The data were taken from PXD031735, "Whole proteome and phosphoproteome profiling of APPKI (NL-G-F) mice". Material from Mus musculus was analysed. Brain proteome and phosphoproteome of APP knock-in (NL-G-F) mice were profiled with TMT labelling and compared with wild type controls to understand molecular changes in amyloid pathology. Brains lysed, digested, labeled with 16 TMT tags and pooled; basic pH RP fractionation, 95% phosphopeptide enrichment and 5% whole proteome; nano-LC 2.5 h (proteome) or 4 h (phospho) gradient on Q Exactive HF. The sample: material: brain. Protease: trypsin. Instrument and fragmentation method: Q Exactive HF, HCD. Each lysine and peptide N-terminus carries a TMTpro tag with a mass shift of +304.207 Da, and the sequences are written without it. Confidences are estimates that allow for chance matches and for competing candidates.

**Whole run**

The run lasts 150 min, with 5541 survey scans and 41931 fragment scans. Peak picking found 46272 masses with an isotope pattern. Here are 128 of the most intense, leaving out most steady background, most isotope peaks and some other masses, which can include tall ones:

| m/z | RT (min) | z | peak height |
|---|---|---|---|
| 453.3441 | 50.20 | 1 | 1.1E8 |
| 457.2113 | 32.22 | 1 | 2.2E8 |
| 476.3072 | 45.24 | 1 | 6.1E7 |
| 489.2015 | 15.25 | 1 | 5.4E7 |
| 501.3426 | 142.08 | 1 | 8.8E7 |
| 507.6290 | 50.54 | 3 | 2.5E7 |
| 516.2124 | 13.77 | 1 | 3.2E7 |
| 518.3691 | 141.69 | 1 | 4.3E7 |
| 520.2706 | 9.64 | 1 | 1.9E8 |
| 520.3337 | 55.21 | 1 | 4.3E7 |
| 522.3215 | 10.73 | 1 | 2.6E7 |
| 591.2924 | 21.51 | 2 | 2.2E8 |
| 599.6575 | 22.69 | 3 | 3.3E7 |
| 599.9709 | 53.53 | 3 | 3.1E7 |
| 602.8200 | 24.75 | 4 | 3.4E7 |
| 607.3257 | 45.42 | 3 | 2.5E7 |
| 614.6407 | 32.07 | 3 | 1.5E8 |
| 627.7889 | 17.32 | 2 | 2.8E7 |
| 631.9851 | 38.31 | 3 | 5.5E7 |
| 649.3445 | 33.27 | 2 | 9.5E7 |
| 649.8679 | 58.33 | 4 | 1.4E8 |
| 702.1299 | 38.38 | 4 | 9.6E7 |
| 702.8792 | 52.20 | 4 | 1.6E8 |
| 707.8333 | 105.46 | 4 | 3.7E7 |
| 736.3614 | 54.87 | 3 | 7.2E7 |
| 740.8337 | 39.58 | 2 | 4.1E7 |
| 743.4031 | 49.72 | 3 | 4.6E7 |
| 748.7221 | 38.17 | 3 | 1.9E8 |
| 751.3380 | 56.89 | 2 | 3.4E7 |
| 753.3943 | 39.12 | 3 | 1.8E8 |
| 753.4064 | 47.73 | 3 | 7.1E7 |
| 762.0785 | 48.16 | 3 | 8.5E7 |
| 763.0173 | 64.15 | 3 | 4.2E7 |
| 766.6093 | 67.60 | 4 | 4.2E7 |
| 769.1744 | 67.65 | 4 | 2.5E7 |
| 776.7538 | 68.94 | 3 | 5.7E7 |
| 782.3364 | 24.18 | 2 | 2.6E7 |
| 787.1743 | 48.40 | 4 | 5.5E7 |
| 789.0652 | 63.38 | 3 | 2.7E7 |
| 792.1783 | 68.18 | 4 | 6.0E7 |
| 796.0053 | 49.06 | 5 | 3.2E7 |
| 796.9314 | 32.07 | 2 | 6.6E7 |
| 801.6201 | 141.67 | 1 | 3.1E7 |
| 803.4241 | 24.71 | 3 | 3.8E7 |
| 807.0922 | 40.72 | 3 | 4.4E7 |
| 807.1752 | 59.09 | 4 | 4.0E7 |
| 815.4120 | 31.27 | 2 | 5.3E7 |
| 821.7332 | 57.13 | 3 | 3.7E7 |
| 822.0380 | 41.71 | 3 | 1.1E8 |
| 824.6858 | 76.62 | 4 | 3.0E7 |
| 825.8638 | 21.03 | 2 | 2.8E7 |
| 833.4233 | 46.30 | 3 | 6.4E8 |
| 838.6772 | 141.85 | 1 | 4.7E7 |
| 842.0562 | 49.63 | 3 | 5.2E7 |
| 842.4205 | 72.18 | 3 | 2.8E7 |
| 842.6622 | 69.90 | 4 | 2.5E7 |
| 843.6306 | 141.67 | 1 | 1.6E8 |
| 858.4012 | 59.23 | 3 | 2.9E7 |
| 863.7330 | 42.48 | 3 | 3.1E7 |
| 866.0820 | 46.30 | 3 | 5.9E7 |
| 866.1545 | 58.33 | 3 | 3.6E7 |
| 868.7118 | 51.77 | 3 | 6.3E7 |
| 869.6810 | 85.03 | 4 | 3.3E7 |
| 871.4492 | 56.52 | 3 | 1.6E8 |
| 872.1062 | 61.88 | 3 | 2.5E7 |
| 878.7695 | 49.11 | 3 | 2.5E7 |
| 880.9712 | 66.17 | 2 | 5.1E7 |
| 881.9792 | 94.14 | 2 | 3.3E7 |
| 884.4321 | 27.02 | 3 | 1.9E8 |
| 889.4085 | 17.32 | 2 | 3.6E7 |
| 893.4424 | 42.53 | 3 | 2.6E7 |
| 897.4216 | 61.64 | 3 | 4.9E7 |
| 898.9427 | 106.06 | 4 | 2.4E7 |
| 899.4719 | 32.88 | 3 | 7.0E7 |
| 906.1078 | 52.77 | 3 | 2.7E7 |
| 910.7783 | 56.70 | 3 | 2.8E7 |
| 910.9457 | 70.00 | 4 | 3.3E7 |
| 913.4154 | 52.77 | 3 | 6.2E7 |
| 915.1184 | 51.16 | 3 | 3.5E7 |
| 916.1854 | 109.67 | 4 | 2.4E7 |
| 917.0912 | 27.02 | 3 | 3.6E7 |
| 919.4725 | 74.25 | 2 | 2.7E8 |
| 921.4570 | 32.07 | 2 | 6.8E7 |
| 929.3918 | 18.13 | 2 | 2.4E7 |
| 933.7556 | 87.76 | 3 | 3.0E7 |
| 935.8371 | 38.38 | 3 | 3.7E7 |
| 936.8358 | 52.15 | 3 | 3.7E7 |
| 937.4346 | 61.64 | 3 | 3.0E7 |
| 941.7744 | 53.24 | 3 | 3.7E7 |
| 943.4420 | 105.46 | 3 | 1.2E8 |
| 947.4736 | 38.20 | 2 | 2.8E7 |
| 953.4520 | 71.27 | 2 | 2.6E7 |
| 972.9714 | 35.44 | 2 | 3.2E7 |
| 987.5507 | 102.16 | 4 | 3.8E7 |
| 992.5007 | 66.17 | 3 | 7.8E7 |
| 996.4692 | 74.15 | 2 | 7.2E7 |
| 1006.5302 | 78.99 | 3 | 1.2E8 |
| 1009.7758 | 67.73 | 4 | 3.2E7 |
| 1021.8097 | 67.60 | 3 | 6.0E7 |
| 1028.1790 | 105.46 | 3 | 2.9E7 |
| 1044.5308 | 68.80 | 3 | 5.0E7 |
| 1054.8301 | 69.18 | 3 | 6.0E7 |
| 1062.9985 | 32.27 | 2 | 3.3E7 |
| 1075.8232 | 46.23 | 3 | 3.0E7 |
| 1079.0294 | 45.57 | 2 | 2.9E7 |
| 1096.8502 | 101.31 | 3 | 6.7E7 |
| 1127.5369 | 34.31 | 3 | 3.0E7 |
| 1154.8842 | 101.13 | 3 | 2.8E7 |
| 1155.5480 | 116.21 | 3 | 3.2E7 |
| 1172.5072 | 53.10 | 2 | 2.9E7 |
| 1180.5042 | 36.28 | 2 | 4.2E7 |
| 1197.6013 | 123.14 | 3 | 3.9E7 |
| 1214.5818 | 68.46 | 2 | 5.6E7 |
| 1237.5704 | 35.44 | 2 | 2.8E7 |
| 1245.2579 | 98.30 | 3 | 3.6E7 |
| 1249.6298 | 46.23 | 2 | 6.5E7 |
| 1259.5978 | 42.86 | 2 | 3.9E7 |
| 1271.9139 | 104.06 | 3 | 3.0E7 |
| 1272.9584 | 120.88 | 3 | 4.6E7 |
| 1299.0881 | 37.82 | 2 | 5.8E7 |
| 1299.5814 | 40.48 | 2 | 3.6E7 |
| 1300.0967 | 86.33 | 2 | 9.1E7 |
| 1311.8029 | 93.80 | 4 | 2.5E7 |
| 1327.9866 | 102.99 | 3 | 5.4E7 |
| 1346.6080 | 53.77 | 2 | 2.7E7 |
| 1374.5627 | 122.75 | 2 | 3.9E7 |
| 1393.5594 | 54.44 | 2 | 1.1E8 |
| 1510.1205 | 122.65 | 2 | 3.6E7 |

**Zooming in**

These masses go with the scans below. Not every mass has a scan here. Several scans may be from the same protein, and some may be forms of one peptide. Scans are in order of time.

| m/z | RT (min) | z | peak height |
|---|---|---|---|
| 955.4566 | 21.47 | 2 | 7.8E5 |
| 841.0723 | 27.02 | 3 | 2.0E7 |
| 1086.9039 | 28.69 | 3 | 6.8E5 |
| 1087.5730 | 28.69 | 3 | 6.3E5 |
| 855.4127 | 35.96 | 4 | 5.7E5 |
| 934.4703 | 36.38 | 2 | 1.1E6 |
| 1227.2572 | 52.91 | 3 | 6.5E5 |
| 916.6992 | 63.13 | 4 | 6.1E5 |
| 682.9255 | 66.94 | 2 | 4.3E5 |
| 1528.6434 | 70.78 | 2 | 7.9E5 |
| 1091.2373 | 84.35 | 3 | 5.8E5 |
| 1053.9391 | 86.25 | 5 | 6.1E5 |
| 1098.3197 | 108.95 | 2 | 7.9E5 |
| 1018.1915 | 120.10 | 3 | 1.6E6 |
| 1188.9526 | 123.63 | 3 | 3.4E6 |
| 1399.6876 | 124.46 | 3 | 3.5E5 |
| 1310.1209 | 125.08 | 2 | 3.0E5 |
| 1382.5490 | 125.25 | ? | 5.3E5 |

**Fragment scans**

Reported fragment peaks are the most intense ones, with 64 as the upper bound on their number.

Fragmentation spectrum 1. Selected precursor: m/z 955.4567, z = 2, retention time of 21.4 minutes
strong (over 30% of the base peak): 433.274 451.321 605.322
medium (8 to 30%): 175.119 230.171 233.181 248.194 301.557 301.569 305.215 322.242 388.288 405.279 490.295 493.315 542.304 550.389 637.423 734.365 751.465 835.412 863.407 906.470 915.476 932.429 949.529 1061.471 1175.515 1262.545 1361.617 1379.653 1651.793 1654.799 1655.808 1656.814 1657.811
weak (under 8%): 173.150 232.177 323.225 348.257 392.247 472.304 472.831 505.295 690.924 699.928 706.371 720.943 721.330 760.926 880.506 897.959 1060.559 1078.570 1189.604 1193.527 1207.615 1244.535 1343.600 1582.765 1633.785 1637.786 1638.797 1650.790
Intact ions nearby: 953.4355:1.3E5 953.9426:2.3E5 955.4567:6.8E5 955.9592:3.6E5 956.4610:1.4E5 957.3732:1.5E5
Likeliest peptide: QGDEES[Phospho]ENSVK
Posterior probability: 0.99
Close rivals: nothing close
Peak labels: 305.215: tag ion; 405.279: a1; 433.274: b1; 451.321: y1; 490.295: b2; 550.389: y2; 605.322: b3; 637.423: y3; 706.371: a4; 734.365: b4; 751.465: y4; 835.412: a5; 863.407: b5; 880.506: y5; 906.470: precursor-H3PO4²⁺; 932.429: b6-H3PO4; 949.529: y6-H3PO4; 1061.471: b7-H3PO4; 1078.570: y7-H3PO4; 1175.515: b8-H3PO4; 1207.615: y8-H3PO4; 1262.545: b9-H3PO4; 1361.617: b10-H3PO4; 1379.653: y10-H3PO4

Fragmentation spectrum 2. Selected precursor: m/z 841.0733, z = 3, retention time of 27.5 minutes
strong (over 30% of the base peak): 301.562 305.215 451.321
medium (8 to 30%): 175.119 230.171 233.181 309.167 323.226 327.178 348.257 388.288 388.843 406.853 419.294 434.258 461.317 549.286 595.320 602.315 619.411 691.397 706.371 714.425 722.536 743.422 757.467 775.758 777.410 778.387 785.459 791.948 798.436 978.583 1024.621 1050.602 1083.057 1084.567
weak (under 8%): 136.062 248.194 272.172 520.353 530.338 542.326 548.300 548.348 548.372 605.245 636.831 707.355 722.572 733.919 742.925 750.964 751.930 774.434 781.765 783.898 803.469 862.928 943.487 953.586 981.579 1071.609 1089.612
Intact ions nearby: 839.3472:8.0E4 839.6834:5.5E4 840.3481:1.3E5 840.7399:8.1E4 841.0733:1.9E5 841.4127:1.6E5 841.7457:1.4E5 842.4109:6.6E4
Likeliest peptide: ENSAAPS[Phospho]PGRPQSAS[Phospho]PAK at M+1
Posterior probability: 0.35
Close rivals: ENSAAPS[Phospho]PGRPQS[Phospho]ASPAK at M+1 (0.10); another sequence or form (0.55)
Too few site-determining ions to place the modification firmly.
Peak labels (first sequence): 305.215: tag ion; 434.258: b1; 451.321: y1; 548.300: b2; 619.411: y3; 691.397: y11-H3PO4²⁺; 706.371: b4; 777.410: b5; 943.487: b7-H3PO4; 1071.609: y8-H3PO4

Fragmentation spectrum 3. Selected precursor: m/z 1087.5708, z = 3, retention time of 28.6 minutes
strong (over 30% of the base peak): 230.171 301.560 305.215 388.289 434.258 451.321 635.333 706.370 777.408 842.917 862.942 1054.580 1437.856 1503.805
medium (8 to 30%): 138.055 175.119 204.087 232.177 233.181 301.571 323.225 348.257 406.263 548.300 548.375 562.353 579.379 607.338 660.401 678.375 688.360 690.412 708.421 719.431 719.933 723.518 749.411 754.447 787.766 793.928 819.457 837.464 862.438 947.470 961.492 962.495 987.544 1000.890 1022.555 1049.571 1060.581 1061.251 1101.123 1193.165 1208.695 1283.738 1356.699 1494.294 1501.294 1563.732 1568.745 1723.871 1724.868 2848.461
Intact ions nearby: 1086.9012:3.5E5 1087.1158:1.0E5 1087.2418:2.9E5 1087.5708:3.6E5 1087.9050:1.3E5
Likeliest peptide: ENSAAPSPGRPQSAS[Phospho]PAKEEQK at M+2
Posterior probability: 0.90
Close rivals: ENSAAPSPGRPQS[Phospho]ASPAKEEQK at M+2 (0.05)
Too few site-determining ions to place the modification firmly.
Peak labels (first sequence): 305.215: tag ion; 406.263: a1; 434.258: b1; 451.321: y1; 548.300: b2; 562.353: y2-NH3; 579.379: y2; 607.338: a3; 635.333: b3; 678.375: a4; 688.360: b4-H2O; 690.412: y3-H2O; 706.370: b4; 708.421: y3; 719.431: y7²⁺; 719.933: y7²⁺ 13C; 749.411: a5; 777.408: b5; 793.928: y8-H2O²⁺; 819.457: y4-H2O; 837.464: y4; 862.438: b15-H3PO4²⁺; 862.942: b15-H3PO4²⁺ 13C; 961.492: b7; 962.495: b7 13C; 987.544: PAKEEQ internal; 1437.856: y7; 1723.871: b15-H3PO4; 1724.868: b15-H3PO4 13C

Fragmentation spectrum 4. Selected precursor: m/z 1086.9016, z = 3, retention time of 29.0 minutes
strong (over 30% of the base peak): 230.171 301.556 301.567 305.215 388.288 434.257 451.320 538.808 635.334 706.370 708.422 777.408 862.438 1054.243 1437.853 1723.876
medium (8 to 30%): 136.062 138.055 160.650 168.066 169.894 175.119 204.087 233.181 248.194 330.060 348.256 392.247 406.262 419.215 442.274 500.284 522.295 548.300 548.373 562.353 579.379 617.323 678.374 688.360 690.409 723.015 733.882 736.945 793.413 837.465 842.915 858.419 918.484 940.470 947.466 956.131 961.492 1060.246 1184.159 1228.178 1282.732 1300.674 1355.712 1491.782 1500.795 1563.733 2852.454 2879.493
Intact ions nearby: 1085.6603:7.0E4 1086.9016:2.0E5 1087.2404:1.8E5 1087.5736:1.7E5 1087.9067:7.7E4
Likeliest peptide: ENSAAPSPGRPQSAS[Phospho]PAKEEQK
Posterior probability: 0.98
Close rivals: nothing close
Peak labels: 305.215: tag ion; 406.262: a1; 434.257: b1; 451.320: y1; 548.300: b2; 562.353: y2-NH3; 579.379: y2; 617.323: b3-H2O; 635.334: b3; 678.374: a4; 688.360: b4-H2O; 690.409: y3-H2O; 706.370: b4; 708.422: y3; 777.408: b5; 837.465: y4; 862.438: b15-H3PO4²⁺; 961.492: b7; 1054.243: precursor-H3PO4³⁺; 1228.178: y18-H3PO4²⁺; 1355.712: b21-H3PO4²⁺; 1437.853: y7; 1723.876: b15-H3PO4

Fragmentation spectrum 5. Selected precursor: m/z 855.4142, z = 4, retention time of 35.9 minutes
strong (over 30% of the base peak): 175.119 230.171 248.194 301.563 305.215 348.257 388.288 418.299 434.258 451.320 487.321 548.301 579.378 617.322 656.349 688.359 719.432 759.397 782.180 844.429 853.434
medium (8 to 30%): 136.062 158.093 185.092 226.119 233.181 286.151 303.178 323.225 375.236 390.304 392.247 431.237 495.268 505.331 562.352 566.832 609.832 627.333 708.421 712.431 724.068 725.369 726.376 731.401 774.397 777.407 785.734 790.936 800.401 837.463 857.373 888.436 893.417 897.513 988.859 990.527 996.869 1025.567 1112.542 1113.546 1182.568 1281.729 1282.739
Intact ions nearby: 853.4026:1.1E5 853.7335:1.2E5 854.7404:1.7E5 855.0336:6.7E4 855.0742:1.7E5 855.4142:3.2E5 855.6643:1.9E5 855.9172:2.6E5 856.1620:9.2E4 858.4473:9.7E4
Likeliest peptide: ENS[Phospho]AAPSPGRPQS[Phospho]AS[Phospho]PAKEEQK
Posterior probability: 0.45
Close rivals: ENS[Phospho]AAPS[Phospho]PGRPQSAS[Phospho]PAKEEQK (0.35); ENS[Phospho]AAPS[Phospho]PGRPQS[Phospho]ASPAKEEQK (0.10)
Too few site-determining ions to place the modification firmly.
Peak labels (first sequence): 305.215: tag ion; 434.258: b1; 451.320: y1; 495.268: PSPGR internal; 548.301: b2; 562.352: y2-NH3; 579.378: y2; 617.322: b3-H3PO4; 627.333: b10-H3PO4²⁺; 688.359: b4-H3PO4; 708.421: y3; 719.432: y7²⁺; 759.397: b5-H3PO4; 837.463: y4; 857.373: b5

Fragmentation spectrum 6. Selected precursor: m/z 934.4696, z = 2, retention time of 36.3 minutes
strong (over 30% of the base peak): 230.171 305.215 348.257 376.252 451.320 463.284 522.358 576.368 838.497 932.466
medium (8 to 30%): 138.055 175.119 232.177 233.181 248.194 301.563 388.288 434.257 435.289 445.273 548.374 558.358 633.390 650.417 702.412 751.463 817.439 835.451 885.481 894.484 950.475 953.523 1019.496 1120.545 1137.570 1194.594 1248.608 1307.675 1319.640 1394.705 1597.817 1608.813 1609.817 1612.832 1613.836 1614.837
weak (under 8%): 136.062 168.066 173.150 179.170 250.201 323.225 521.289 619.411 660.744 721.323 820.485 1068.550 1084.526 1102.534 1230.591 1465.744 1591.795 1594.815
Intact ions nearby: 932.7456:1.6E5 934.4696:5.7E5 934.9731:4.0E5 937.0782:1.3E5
Likeliest peptide: ASLGS[Phospho]DDSTQAK
Posterior probability: 0.99
Close rivals: nothing close
Peak labels: 305.215: tag ion; 348.257: a1; 376.252: b1; 435.289: a2; 445.273: b2-H2O; 451.320: y1; 463.284: b2; 522.358: y2; 548.374: a3; 558.358: b3-H2O; 576.368: b3; 633.390: b4; 650.417: y3; 702.412: b5-H3PO4; 751.463: y4; 817.439: b6-H3PO4; 820.485: y5-H2O; 838.497: y5; 885.481: precursor-H3PO4²⁺; 932.466: b7-H3PO4; 953.523: y6; 1019.496: b8-H3PO4; 1068.550: y7; 1120.545: b9-H3PO4; 1137.570: y8-H3PO4; 1194.594: y9-H3PO4; 1248.608: b10-H3PO4; 1307.675: y10-H3PO4; 1319.640: b11-H3PO4; 1394.705: y11-H3PO4

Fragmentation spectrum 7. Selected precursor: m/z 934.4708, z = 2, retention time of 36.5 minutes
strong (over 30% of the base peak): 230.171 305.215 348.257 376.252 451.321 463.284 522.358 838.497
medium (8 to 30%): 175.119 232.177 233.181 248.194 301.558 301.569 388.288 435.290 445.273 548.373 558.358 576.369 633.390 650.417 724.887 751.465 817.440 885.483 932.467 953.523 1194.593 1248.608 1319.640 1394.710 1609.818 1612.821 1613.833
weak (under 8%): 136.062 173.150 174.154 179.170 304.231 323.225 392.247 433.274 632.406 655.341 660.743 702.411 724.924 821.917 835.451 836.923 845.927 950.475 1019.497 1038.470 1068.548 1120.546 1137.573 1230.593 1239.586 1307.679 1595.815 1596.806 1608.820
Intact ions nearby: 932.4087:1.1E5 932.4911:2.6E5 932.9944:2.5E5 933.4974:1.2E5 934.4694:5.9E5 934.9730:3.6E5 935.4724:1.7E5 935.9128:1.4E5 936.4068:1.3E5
Same precursor as scan 6 and at about the same time. Recurring here: that scan's b4, y1, y2, y3, y4, y5, y6 and y7.
Likeliest peptide: ASLGS[Phospho]DDSTQAK
Posterior probability: 0.99
Close rivals: nothing close
Peak labels: 305.215: tag ion; 348.257: a1; 376.252: b1; 435.290: a2; 445.273: b2-H2O; 451.321: y1; 463.284: b2; 522.358: y2; 548.373: a3; 558.358: b3-H2O; 576.369: b3; 632.406: y3-H2O; 633.390: b4; 650.417: y3; 702.411: b5-H3PO4; 751.465: y4; 817.440: b6-H3PO4; 838.497: y5; 885.483: precursor-H3PO4²⁺; 932.467: b7-H3PO4; 953.523: y6; 1019.497: b8-H3PO4; 1068.548: y7; 1120.546: b9-H3PO4; 1137.573: y8-H3PO4; 1194.593: y9-H3PO4; 1248.608: b10-H3PO4; 1307.679: y10-H3PO4; 1319.640: b11-H3PO4; 1394.710: y11-H3PO4

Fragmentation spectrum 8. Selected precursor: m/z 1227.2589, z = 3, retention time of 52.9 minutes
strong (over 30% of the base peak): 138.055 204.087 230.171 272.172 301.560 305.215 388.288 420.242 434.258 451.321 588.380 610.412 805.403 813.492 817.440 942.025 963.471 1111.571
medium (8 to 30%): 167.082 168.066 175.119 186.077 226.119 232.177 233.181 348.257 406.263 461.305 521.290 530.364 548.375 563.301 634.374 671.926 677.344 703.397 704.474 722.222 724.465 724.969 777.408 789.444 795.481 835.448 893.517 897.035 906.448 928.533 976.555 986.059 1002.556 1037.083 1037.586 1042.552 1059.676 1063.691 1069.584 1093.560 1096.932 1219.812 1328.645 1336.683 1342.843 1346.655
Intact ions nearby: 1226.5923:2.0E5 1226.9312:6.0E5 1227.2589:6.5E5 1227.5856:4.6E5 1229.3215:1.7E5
Likeliest peptide: EENQTGPTTT[Phospho]PS[Phospho]DTQDLDM[Oxidation]KKPR at M+2
Posterior probability: 0.25
Close rivals: EENQTGPT[Phospho]TTPS[Phospho]DTQDLDM[Oxidation]KKPR at M+2 (0.20); EENQTGPT[Phospho]TT[Phospho]PSDTQDLDM[Oxidation]KKPR at M+2 (0.15); EENQTGPTT[Phospho]TPS[Phospho]DTQDLDM[Oxidation]KKPR at M+2 (0.15); another sequence or form (0.25)
Too few site-determining ions to place the modification firmly.
Peak labels (first sequence): 175.119: y1; 272.172: y2; 305.215: tag ion; 406.263: a1; 434.258: b1; 563.301: b2; 677.344: b3; 704.474: y3; 777.408: a4; 805.403: b4; 906.448: b5; 928.533: y10²⁺; 963.471: b6; 1219.812: y5-CH4SO

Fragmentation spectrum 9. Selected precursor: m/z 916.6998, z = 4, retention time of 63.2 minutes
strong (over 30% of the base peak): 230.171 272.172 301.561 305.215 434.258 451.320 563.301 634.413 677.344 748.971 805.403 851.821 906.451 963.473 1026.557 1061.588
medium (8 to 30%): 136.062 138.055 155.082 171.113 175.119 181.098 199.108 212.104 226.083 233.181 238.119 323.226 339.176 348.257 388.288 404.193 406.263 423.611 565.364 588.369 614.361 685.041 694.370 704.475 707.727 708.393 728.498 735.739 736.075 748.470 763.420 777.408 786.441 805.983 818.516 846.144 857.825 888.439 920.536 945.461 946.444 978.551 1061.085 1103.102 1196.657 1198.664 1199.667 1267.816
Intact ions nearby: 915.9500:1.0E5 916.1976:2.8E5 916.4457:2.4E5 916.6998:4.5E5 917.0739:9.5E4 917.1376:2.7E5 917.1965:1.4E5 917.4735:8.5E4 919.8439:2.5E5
Likeliest peptide: EENQTGPTTT[Phospho]PS[Phospho]DTQDLDMKKPR at M+2
Posterior probability: 0.60
Close rivals: EENQTGPTT[Phospho]TPS[Phospho]DTQDLDMKKPR at M+2 (0.15); EENQTGPT[Phospho]TTPS[Phospho]DTQDLDMKKPR at M+2 (0.10); EENQTGPTT[Phospho]T[Phospho]PSDTQDLDMKKPR at M+2 (0.05)
Too few site-determining ions to place the modification firmly.
Peak labels (first sequence): 155.082: GP internal; 171.113: PT-CO internal; 175.119: y1; 181.098: PT-H2O internal; 199.108: PT internal; 272.172: y2; 305.215: tag ion; 406.263: a1; 434.258: b1; 563.301: b2; 634.413: y5²⁺; 677.344: b3; 704.475: y3; 748.470: y7²⁺; 748.971: y7²⁺ 13C; 777.408: a4; 805.403: b4; 805.983: y8²⁺; 888.439: b5-H2O; 906.451: b5; 920.536: y10²⁺; 945.461: b6-H2O; 946.444: b6-NH3; 963.473: b6; 1061.085: y13-H3PO4²⁺; 1061.588: y13-H3PO4²⁺ 13C; 1267.816: y5

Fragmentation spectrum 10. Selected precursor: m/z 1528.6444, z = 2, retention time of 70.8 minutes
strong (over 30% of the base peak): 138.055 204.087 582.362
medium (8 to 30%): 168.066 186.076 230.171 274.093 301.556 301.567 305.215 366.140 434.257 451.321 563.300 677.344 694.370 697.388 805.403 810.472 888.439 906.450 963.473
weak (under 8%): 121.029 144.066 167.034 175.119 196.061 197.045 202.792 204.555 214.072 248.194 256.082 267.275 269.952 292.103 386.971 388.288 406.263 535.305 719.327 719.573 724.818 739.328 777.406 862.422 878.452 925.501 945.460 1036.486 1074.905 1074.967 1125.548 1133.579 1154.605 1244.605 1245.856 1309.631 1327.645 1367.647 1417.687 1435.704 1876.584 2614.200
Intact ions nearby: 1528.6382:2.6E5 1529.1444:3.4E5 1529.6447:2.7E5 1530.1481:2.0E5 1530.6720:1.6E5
Likeliest peptide: EENQTGPT[Phospho]TT[Phospho]PS[Phospho]DTQDLDMK
Posterior probability: 0.55
Close rivals: EENQTGPTT[Phospho]T[Phospho]PS[Phospho]DTQDLDMK (0.40)
Too few site-determining ions to place the modification firmly.
Peak labels (first sequence): 305.215: tag ion; 406.263: a1; 434.257: b1; 451.321: y1; 535.305: a2; 563.300: b2; 582.362: y2; 677.344: b3; 697.388: y3; 777.406: a4; 805.403: b4; 810.472: y4; 878.452: a5; 888.439: b5-H2O; 906.450: b5; 925.501: y5; 945.460: b6-H2O; 963.473: b6; 1154.605: y7; 1244.605: b9-H3PO4; 1435.704: y10-H3PO4

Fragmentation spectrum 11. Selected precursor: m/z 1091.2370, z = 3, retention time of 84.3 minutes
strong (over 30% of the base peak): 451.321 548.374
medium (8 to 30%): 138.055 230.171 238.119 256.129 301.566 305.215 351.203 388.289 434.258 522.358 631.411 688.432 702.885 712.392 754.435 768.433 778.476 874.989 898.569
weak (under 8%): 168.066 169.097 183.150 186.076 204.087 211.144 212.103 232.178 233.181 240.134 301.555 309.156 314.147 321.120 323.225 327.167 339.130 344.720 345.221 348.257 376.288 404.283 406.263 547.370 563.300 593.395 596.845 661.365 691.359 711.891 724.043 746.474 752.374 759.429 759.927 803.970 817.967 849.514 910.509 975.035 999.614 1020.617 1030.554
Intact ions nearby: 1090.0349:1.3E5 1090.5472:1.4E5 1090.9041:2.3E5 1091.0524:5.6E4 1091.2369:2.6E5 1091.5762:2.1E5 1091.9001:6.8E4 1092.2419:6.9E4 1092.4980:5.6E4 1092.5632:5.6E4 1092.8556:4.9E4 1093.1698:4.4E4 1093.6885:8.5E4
Likeliest peptide: EEQKS[Phospho]ETLVNAQQTPLGT[Phospho]PK at M+1
Posterior probability: 0.90
Close rivals: nothing close
Peak labels: 183.150: PL-CO internal; 211.144: PL internal; 305.215: tag ion; 309.156: QTP-H2O internal; 314.147: NAQ internal; 327.167: QTP internal; 344.720: y4-H3PO4²⁺; 345.221: y4-H3PO4²⁺ 13C; 406.263: a1; 434.258: b1; 451.321: y1; 548.374: y2; 563.300: b2; 596.845: b5-H3PO4²⁺; 631.411: y3-H3PO4; 661.365: b6-H3PO4²⁺; 688.432: y4-H3PO4; 691.359: b3; 711.891: b7-H3PO4²⁺; 712.392: b7-H3PO4²⁺ 13C; 768.433: b8-H3PO4²⁺; 817.967: b9-H3PO4²⁺; 874.989: b10-H3PO4²⁺; 898.569: y6-H3PO4; 910.509: b11-H3PO4²⁺; 999.614: y7-H3PO4

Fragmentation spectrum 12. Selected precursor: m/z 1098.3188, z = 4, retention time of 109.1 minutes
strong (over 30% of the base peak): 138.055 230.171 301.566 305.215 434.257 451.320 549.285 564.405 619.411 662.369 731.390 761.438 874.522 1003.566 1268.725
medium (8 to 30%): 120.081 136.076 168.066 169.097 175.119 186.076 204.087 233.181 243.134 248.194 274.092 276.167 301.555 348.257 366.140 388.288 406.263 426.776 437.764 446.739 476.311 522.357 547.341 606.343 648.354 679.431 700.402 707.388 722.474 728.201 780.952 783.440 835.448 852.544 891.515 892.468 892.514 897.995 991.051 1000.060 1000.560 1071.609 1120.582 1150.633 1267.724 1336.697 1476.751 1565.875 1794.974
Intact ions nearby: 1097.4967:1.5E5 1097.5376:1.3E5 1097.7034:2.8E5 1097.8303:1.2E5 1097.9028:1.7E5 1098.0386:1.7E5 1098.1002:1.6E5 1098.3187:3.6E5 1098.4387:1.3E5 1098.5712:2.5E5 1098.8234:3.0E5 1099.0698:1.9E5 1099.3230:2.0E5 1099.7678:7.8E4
Likeliest peptide: EIDVLEFGESAPAASKENSAAPSPGRPQSAS[Phospho]PAK at M+2
Posterior probability: 0.55
Close rivals: EIDVLEFGESAPAASKENSAAPS[Phospho]PGRPQSASPAK at M+2 (0.25); EIDVLEFGESAPAASKENSAAPSPGRPQS[Phospho]ASPAK at M+2 (0.05)
Too few site-determining ions to place the modification firmly.
Peak labels (first sequence): 120.081: imm F; 169.097: AP internal; 243.134: LE internal; 305.215: tag ion; 406.263: a1; 434.257: b1; 451.320: y1; 522.357: y2; 547.341: b2; 619.411: y3; 662.369: b3; 761.438: b4; 783.440: y13-H3PO4²⁺; 874.522: b5; 897.995: y16-H3PO4²⁺; 1003.566: b6; 1071.609: y8-H3PO4; 1150.633: b7; 1336.697: b9; 1476.751: b11-H2O; 1565.875: y13-H3PO4; 1794.974: y16-H3PO4

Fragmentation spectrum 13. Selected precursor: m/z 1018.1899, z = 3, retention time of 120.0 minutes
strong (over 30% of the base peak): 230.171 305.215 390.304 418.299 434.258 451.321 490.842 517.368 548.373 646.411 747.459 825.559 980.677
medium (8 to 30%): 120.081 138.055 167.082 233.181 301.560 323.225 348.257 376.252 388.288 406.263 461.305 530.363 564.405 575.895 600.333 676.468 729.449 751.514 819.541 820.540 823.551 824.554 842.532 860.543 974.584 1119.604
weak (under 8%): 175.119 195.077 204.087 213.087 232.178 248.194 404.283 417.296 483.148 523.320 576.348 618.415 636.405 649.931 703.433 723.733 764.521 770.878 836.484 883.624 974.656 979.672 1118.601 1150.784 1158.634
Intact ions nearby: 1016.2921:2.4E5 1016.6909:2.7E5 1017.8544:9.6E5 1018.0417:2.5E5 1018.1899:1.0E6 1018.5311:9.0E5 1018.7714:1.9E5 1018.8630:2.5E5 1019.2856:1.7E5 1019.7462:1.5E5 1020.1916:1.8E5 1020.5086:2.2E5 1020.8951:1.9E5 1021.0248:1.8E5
Likeliest peptide: IVETINS[Phospho]DS[Phospho]DSEFGIPKK at M+1
Posterior probability: 0.40
Close rivals: IVETINS[Phospho]DSDS[Phospho]EFGIPKK at M+1 (0.30); IVETINSDS[Phospho]DS[Phospho]EFGIPKK at M+1 (0.25)
Too few site-determining ions to place the modification firmly.
Peak labels (first sequence): 120.081: imm F; 305.215: tag ion; 390.304: a1; 418.299: b1; 451.321: y1; 490.842: y3²⁺; 517.368: b2; 530.363: PK internal; 575.895: y5²⁺; 618.415: a3; 646.411: b3; 729.449: b4-H2O; 747.459: b4; 842.532: b5-H2O; 860.543: b5; 883.624: y2; 974.584: b6; 980.677: y3; 1150.784: y5; 1158.634: b8-H3PO4

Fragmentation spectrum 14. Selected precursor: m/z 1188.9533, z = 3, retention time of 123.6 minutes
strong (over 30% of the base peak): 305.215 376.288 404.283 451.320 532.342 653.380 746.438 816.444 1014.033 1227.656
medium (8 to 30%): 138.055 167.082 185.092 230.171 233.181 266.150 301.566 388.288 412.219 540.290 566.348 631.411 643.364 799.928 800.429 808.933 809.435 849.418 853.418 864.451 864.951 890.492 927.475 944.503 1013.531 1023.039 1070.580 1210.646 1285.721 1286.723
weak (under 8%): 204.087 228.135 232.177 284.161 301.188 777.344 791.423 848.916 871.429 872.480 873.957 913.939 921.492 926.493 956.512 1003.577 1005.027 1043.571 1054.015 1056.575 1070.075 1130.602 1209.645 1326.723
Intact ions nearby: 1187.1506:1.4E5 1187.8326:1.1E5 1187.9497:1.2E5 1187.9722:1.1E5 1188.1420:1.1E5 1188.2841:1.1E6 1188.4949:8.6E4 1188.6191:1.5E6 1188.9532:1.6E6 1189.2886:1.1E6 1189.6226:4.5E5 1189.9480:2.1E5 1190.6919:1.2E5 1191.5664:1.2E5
Likeliest peptide: VQVDGSIGRS[Phospho]PTDEIANLVPSVQYSDK at M+2
Posterior probability: 0.98
Close rivals: nothing close
Peak labels: 167.082: PS-H2O internal; 185.092: PS internal; 228.135: QV internal; 266.150: VPS-H2O internal; 284.161: VPS internal; 305.215: tag ion; 376.288: a1; 404.283: b1; 412.219: PSVQ internal; 451.320: y1; 532.342: b2; 566.348: y2; 631.411: b3; 643.364: b10-H3PO4²⁺; 653.380: y3; 746.438: b4; 799.928: b13-H3PO4²⁺; 800.429: b13-H3PO4²⁺ 13C; 816.444: y4; 848.916: b13²⁺; 849.418: b13²⁺ 13C; 864.451: b14-H3PO4²⁺; 864.951: b14-H3PO4²⁺ 13C; 872.480: b6-H2O; 890.492: b6; 926.493: y5-H2O; 927.475: y5-NH3; 944.503: y5; 956.512: b16-H3PO4²⁺; 1003.577: b7; 1013.531: b17-H3PO4²⁺; 1014.033: b17-H3PO4²⁺ 13C; 1043.571: y6; 1054.015: b17-NH3²⁺; 1070.075: b18-H3PO4²⁺; 1070.580: b18-H3PO4²⁺ 13C; 1130.602: y7; 1209.645: y8-H2O; 1210.646: y8-H2O 13C; 1227.656: y8; 1285.721: b10-H3PO4; 1286.723: b10-H3PO4 13C; 1326.723: y9

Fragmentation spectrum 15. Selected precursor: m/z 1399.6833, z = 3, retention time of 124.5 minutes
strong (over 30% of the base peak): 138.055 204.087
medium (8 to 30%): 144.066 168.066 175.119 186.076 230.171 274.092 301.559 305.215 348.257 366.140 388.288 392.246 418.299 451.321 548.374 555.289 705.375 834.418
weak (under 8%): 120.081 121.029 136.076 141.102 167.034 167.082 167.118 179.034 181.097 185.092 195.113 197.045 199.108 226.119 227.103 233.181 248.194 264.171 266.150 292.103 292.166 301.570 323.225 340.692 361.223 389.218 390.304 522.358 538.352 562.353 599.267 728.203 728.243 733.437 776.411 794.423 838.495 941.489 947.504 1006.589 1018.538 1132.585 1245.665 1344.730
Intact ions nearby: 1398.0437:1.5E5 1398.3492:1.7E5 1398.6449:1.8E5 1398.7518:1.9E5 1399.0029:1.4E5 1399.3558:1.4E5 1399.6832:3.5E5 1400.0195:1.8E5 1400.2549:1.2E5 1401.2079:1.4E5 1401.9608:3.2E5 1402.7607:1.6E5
Likeliest peptide: SPTDEIANLVPSVQYSDKAS[Phospho]LGS[Phospho]DDSTQAK at M+1
Posterior probability: 0.15
Close rivals: SPTDEIANLVPS[Phospho]VQYSDKASLGS[Phospho]DDSTQAK at M+1 (0.15); SPTDEIANLVPSVQYS[Phospho]DKASLGS[Phospho]DDSTQAK at M+1 (0.10); SPTDEIANLVPS[Phospho]VQYSDKAS[Phospho]LGSDDSTQAK at M+1 (0.10); another sequence or form (0.50)
Too few site-determining ions to place the modification firmly.
Peak labels (first sequence): 136.076: imm Y; 305.215: tag ion; 392.246: b1; 451.321: y1; 522.358: y2; 562.353: a3; 705.375: b4; 834.418: b5; 838.495: y5; 947.504: b6; 1018.538: b7; 1132.585: b8; 1245.665: b9; 1344.730: b10

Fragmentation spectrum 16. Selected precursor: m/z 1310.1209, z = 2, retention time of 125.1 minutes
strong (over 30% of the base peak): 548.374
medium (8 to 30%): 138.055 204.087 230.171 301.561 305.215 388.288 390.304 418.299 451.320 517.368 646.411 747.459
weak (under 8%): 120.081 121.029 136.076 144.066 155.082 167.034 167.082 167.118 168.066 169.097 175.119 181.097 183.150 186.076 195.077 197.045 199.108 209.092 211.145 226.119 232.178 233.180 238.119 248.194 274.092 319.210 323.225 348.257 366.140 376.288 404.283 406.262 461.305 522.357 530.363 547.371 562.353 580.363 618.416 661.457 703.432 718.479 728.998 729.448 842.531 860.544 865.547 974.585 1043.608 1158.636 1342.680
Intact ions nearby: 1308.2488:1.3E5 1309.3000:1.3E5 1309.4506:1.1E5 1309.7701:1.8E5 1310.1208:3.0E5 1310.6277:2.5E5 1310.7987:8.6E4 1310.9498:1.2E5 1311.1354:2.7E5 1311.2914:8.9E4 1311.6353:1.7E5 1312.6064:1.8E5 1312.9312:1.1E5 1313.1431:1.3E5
Likeliest peptide: IVETINS[Phospho]DS[Phospho]DSEFGIPK
Posterior probability: 0.45
Close rivals: IVETINS[Phospho]DSDS[Phospho]EFGIPK (0.35); IVETINSDS[Phospho]DS[Phospho]EFGIPK (0.10)
Too few site-determining ions to place the modification firmly.
Peak labels (first sequence): 120.081: imm F; 183.150: IP-CO internal; 211.145: IP internal; 305.215: tag ion; 390.304: a1; 418.299: b1; 451.320: y1; 517.368: b2; 530.363: y2-H2O; 548.374: y2; 618.416: a3; 646.411: b3; 661.457: y3; 718.479: y4; 729.448: b4-H2O; 747.459: b4; 842.531: b5-H2O; 860.544: b5; 865.547: y5; 974.585: b6; 1043.608: b7-H3PO4; 1158.636: b8-H3PO4

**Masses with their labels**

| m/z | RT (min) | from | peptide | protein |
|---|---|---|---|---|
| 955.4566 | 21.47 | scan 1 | QGDEES[Phospho]ENSVK | Adcy9 |
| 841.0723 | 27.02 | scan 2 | ENSAAPS[Phospho]PGRPQSAS[Phospho]PAK at M+1 (only a guess) | Palm, if the peptide is right |
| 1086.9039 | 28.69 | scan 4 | ENSAAPSPGRPQSAS[Phospho]PAKEEQK | Palm |
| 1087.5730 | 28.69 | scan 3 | ENSAAPSPGRPQSAS[Phospho]PAKEEQK at M+2 (site uncertain) | Palm |
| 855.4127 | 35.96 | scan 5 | ENS[Phospho]AAPSPGRPQS[Phospho]AS[Phospho]PAKEEQK (site uncertain) | Palm |
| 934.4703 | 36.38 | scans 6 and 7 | ASLGS[Phospho]DDSTQAK | Adcy9 |
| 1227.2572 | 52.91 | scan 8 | EENQTGPTTT[Phospho]PS[Phospho]DTQDLDM[Oxidation]KKPR at M+2 (only a guess) | Palm, if the peptide is right |
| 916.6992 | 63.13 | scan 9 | EENQTGPTTT[Phospho]PS[Phospho]DTQDLDMKKPR at M+2 (site uncertain) | Palm |
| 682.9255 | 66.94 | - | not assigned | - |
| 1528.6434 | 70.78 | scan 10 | EENQTGPT[Phospho]TT[Phospho]PS[Phospho]DTQDLDMK (site uncertain) | Palm |
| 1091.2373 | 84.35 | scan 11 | EEQKS[Phospho]ETLVNAQQTPLGT[Phospho]PK at M+1 | Palm |
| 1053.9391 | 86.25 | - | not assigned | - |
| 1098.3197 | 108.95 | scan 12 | EIDVLEFGESAPAASKENSAAPSPGRPQSAS[Phospho]PAK at M+2 (site uncertain) | Palm |
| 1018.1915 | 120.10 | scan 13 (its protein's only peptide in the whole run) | IVETINS[Phospho]DS[Phospho]DSEFGIPKK at M+1 (site uncertain) | Top2b (rests on one peptide) |
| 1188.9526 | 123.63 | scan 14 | VQVDGSIGRS[Phospho]PTDEIANLVPSVQYSDK at M+2 | Adcy9 |
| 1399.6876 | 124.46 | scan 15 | SPTDEIANLVPSVQYSDKAS[Phospho]LGS[Phospho]DDSTQAK at M+1 (only a guess) | Adcy9, if the peptide is right |
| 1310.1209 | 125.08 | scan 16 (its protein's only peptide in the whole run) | IVETINS[Phospho]DS[Phospho]DSEFGIPK (site uncertain) | Top2b (rests on one peptide) |
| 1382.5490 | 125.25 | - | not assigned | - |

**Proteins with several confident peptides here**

- Scans 1, 6, 7 and 14: 3 peptides of Adenylate cyclase type 9 (Adcy9, P51830). These scans cover residues 349-359 and 1264-1302 of its 1353 residues. Scan 15 may belong here too.
- Scans 3, 4, 5, 9, 10, 11 and 12: 5 peptides of Paralemmin-1 (Palm, Q9Z0P4). These scans cover residues 94-147 and 354-376 of its 383 residues. Scans 2 and 8 may belong here too.
- Scans 13 and 16: 2 peptides of DNA topoisomerase 2-beta (Top2b, Q64511). These scans cover residues 1503-1520 of its 1612 residues.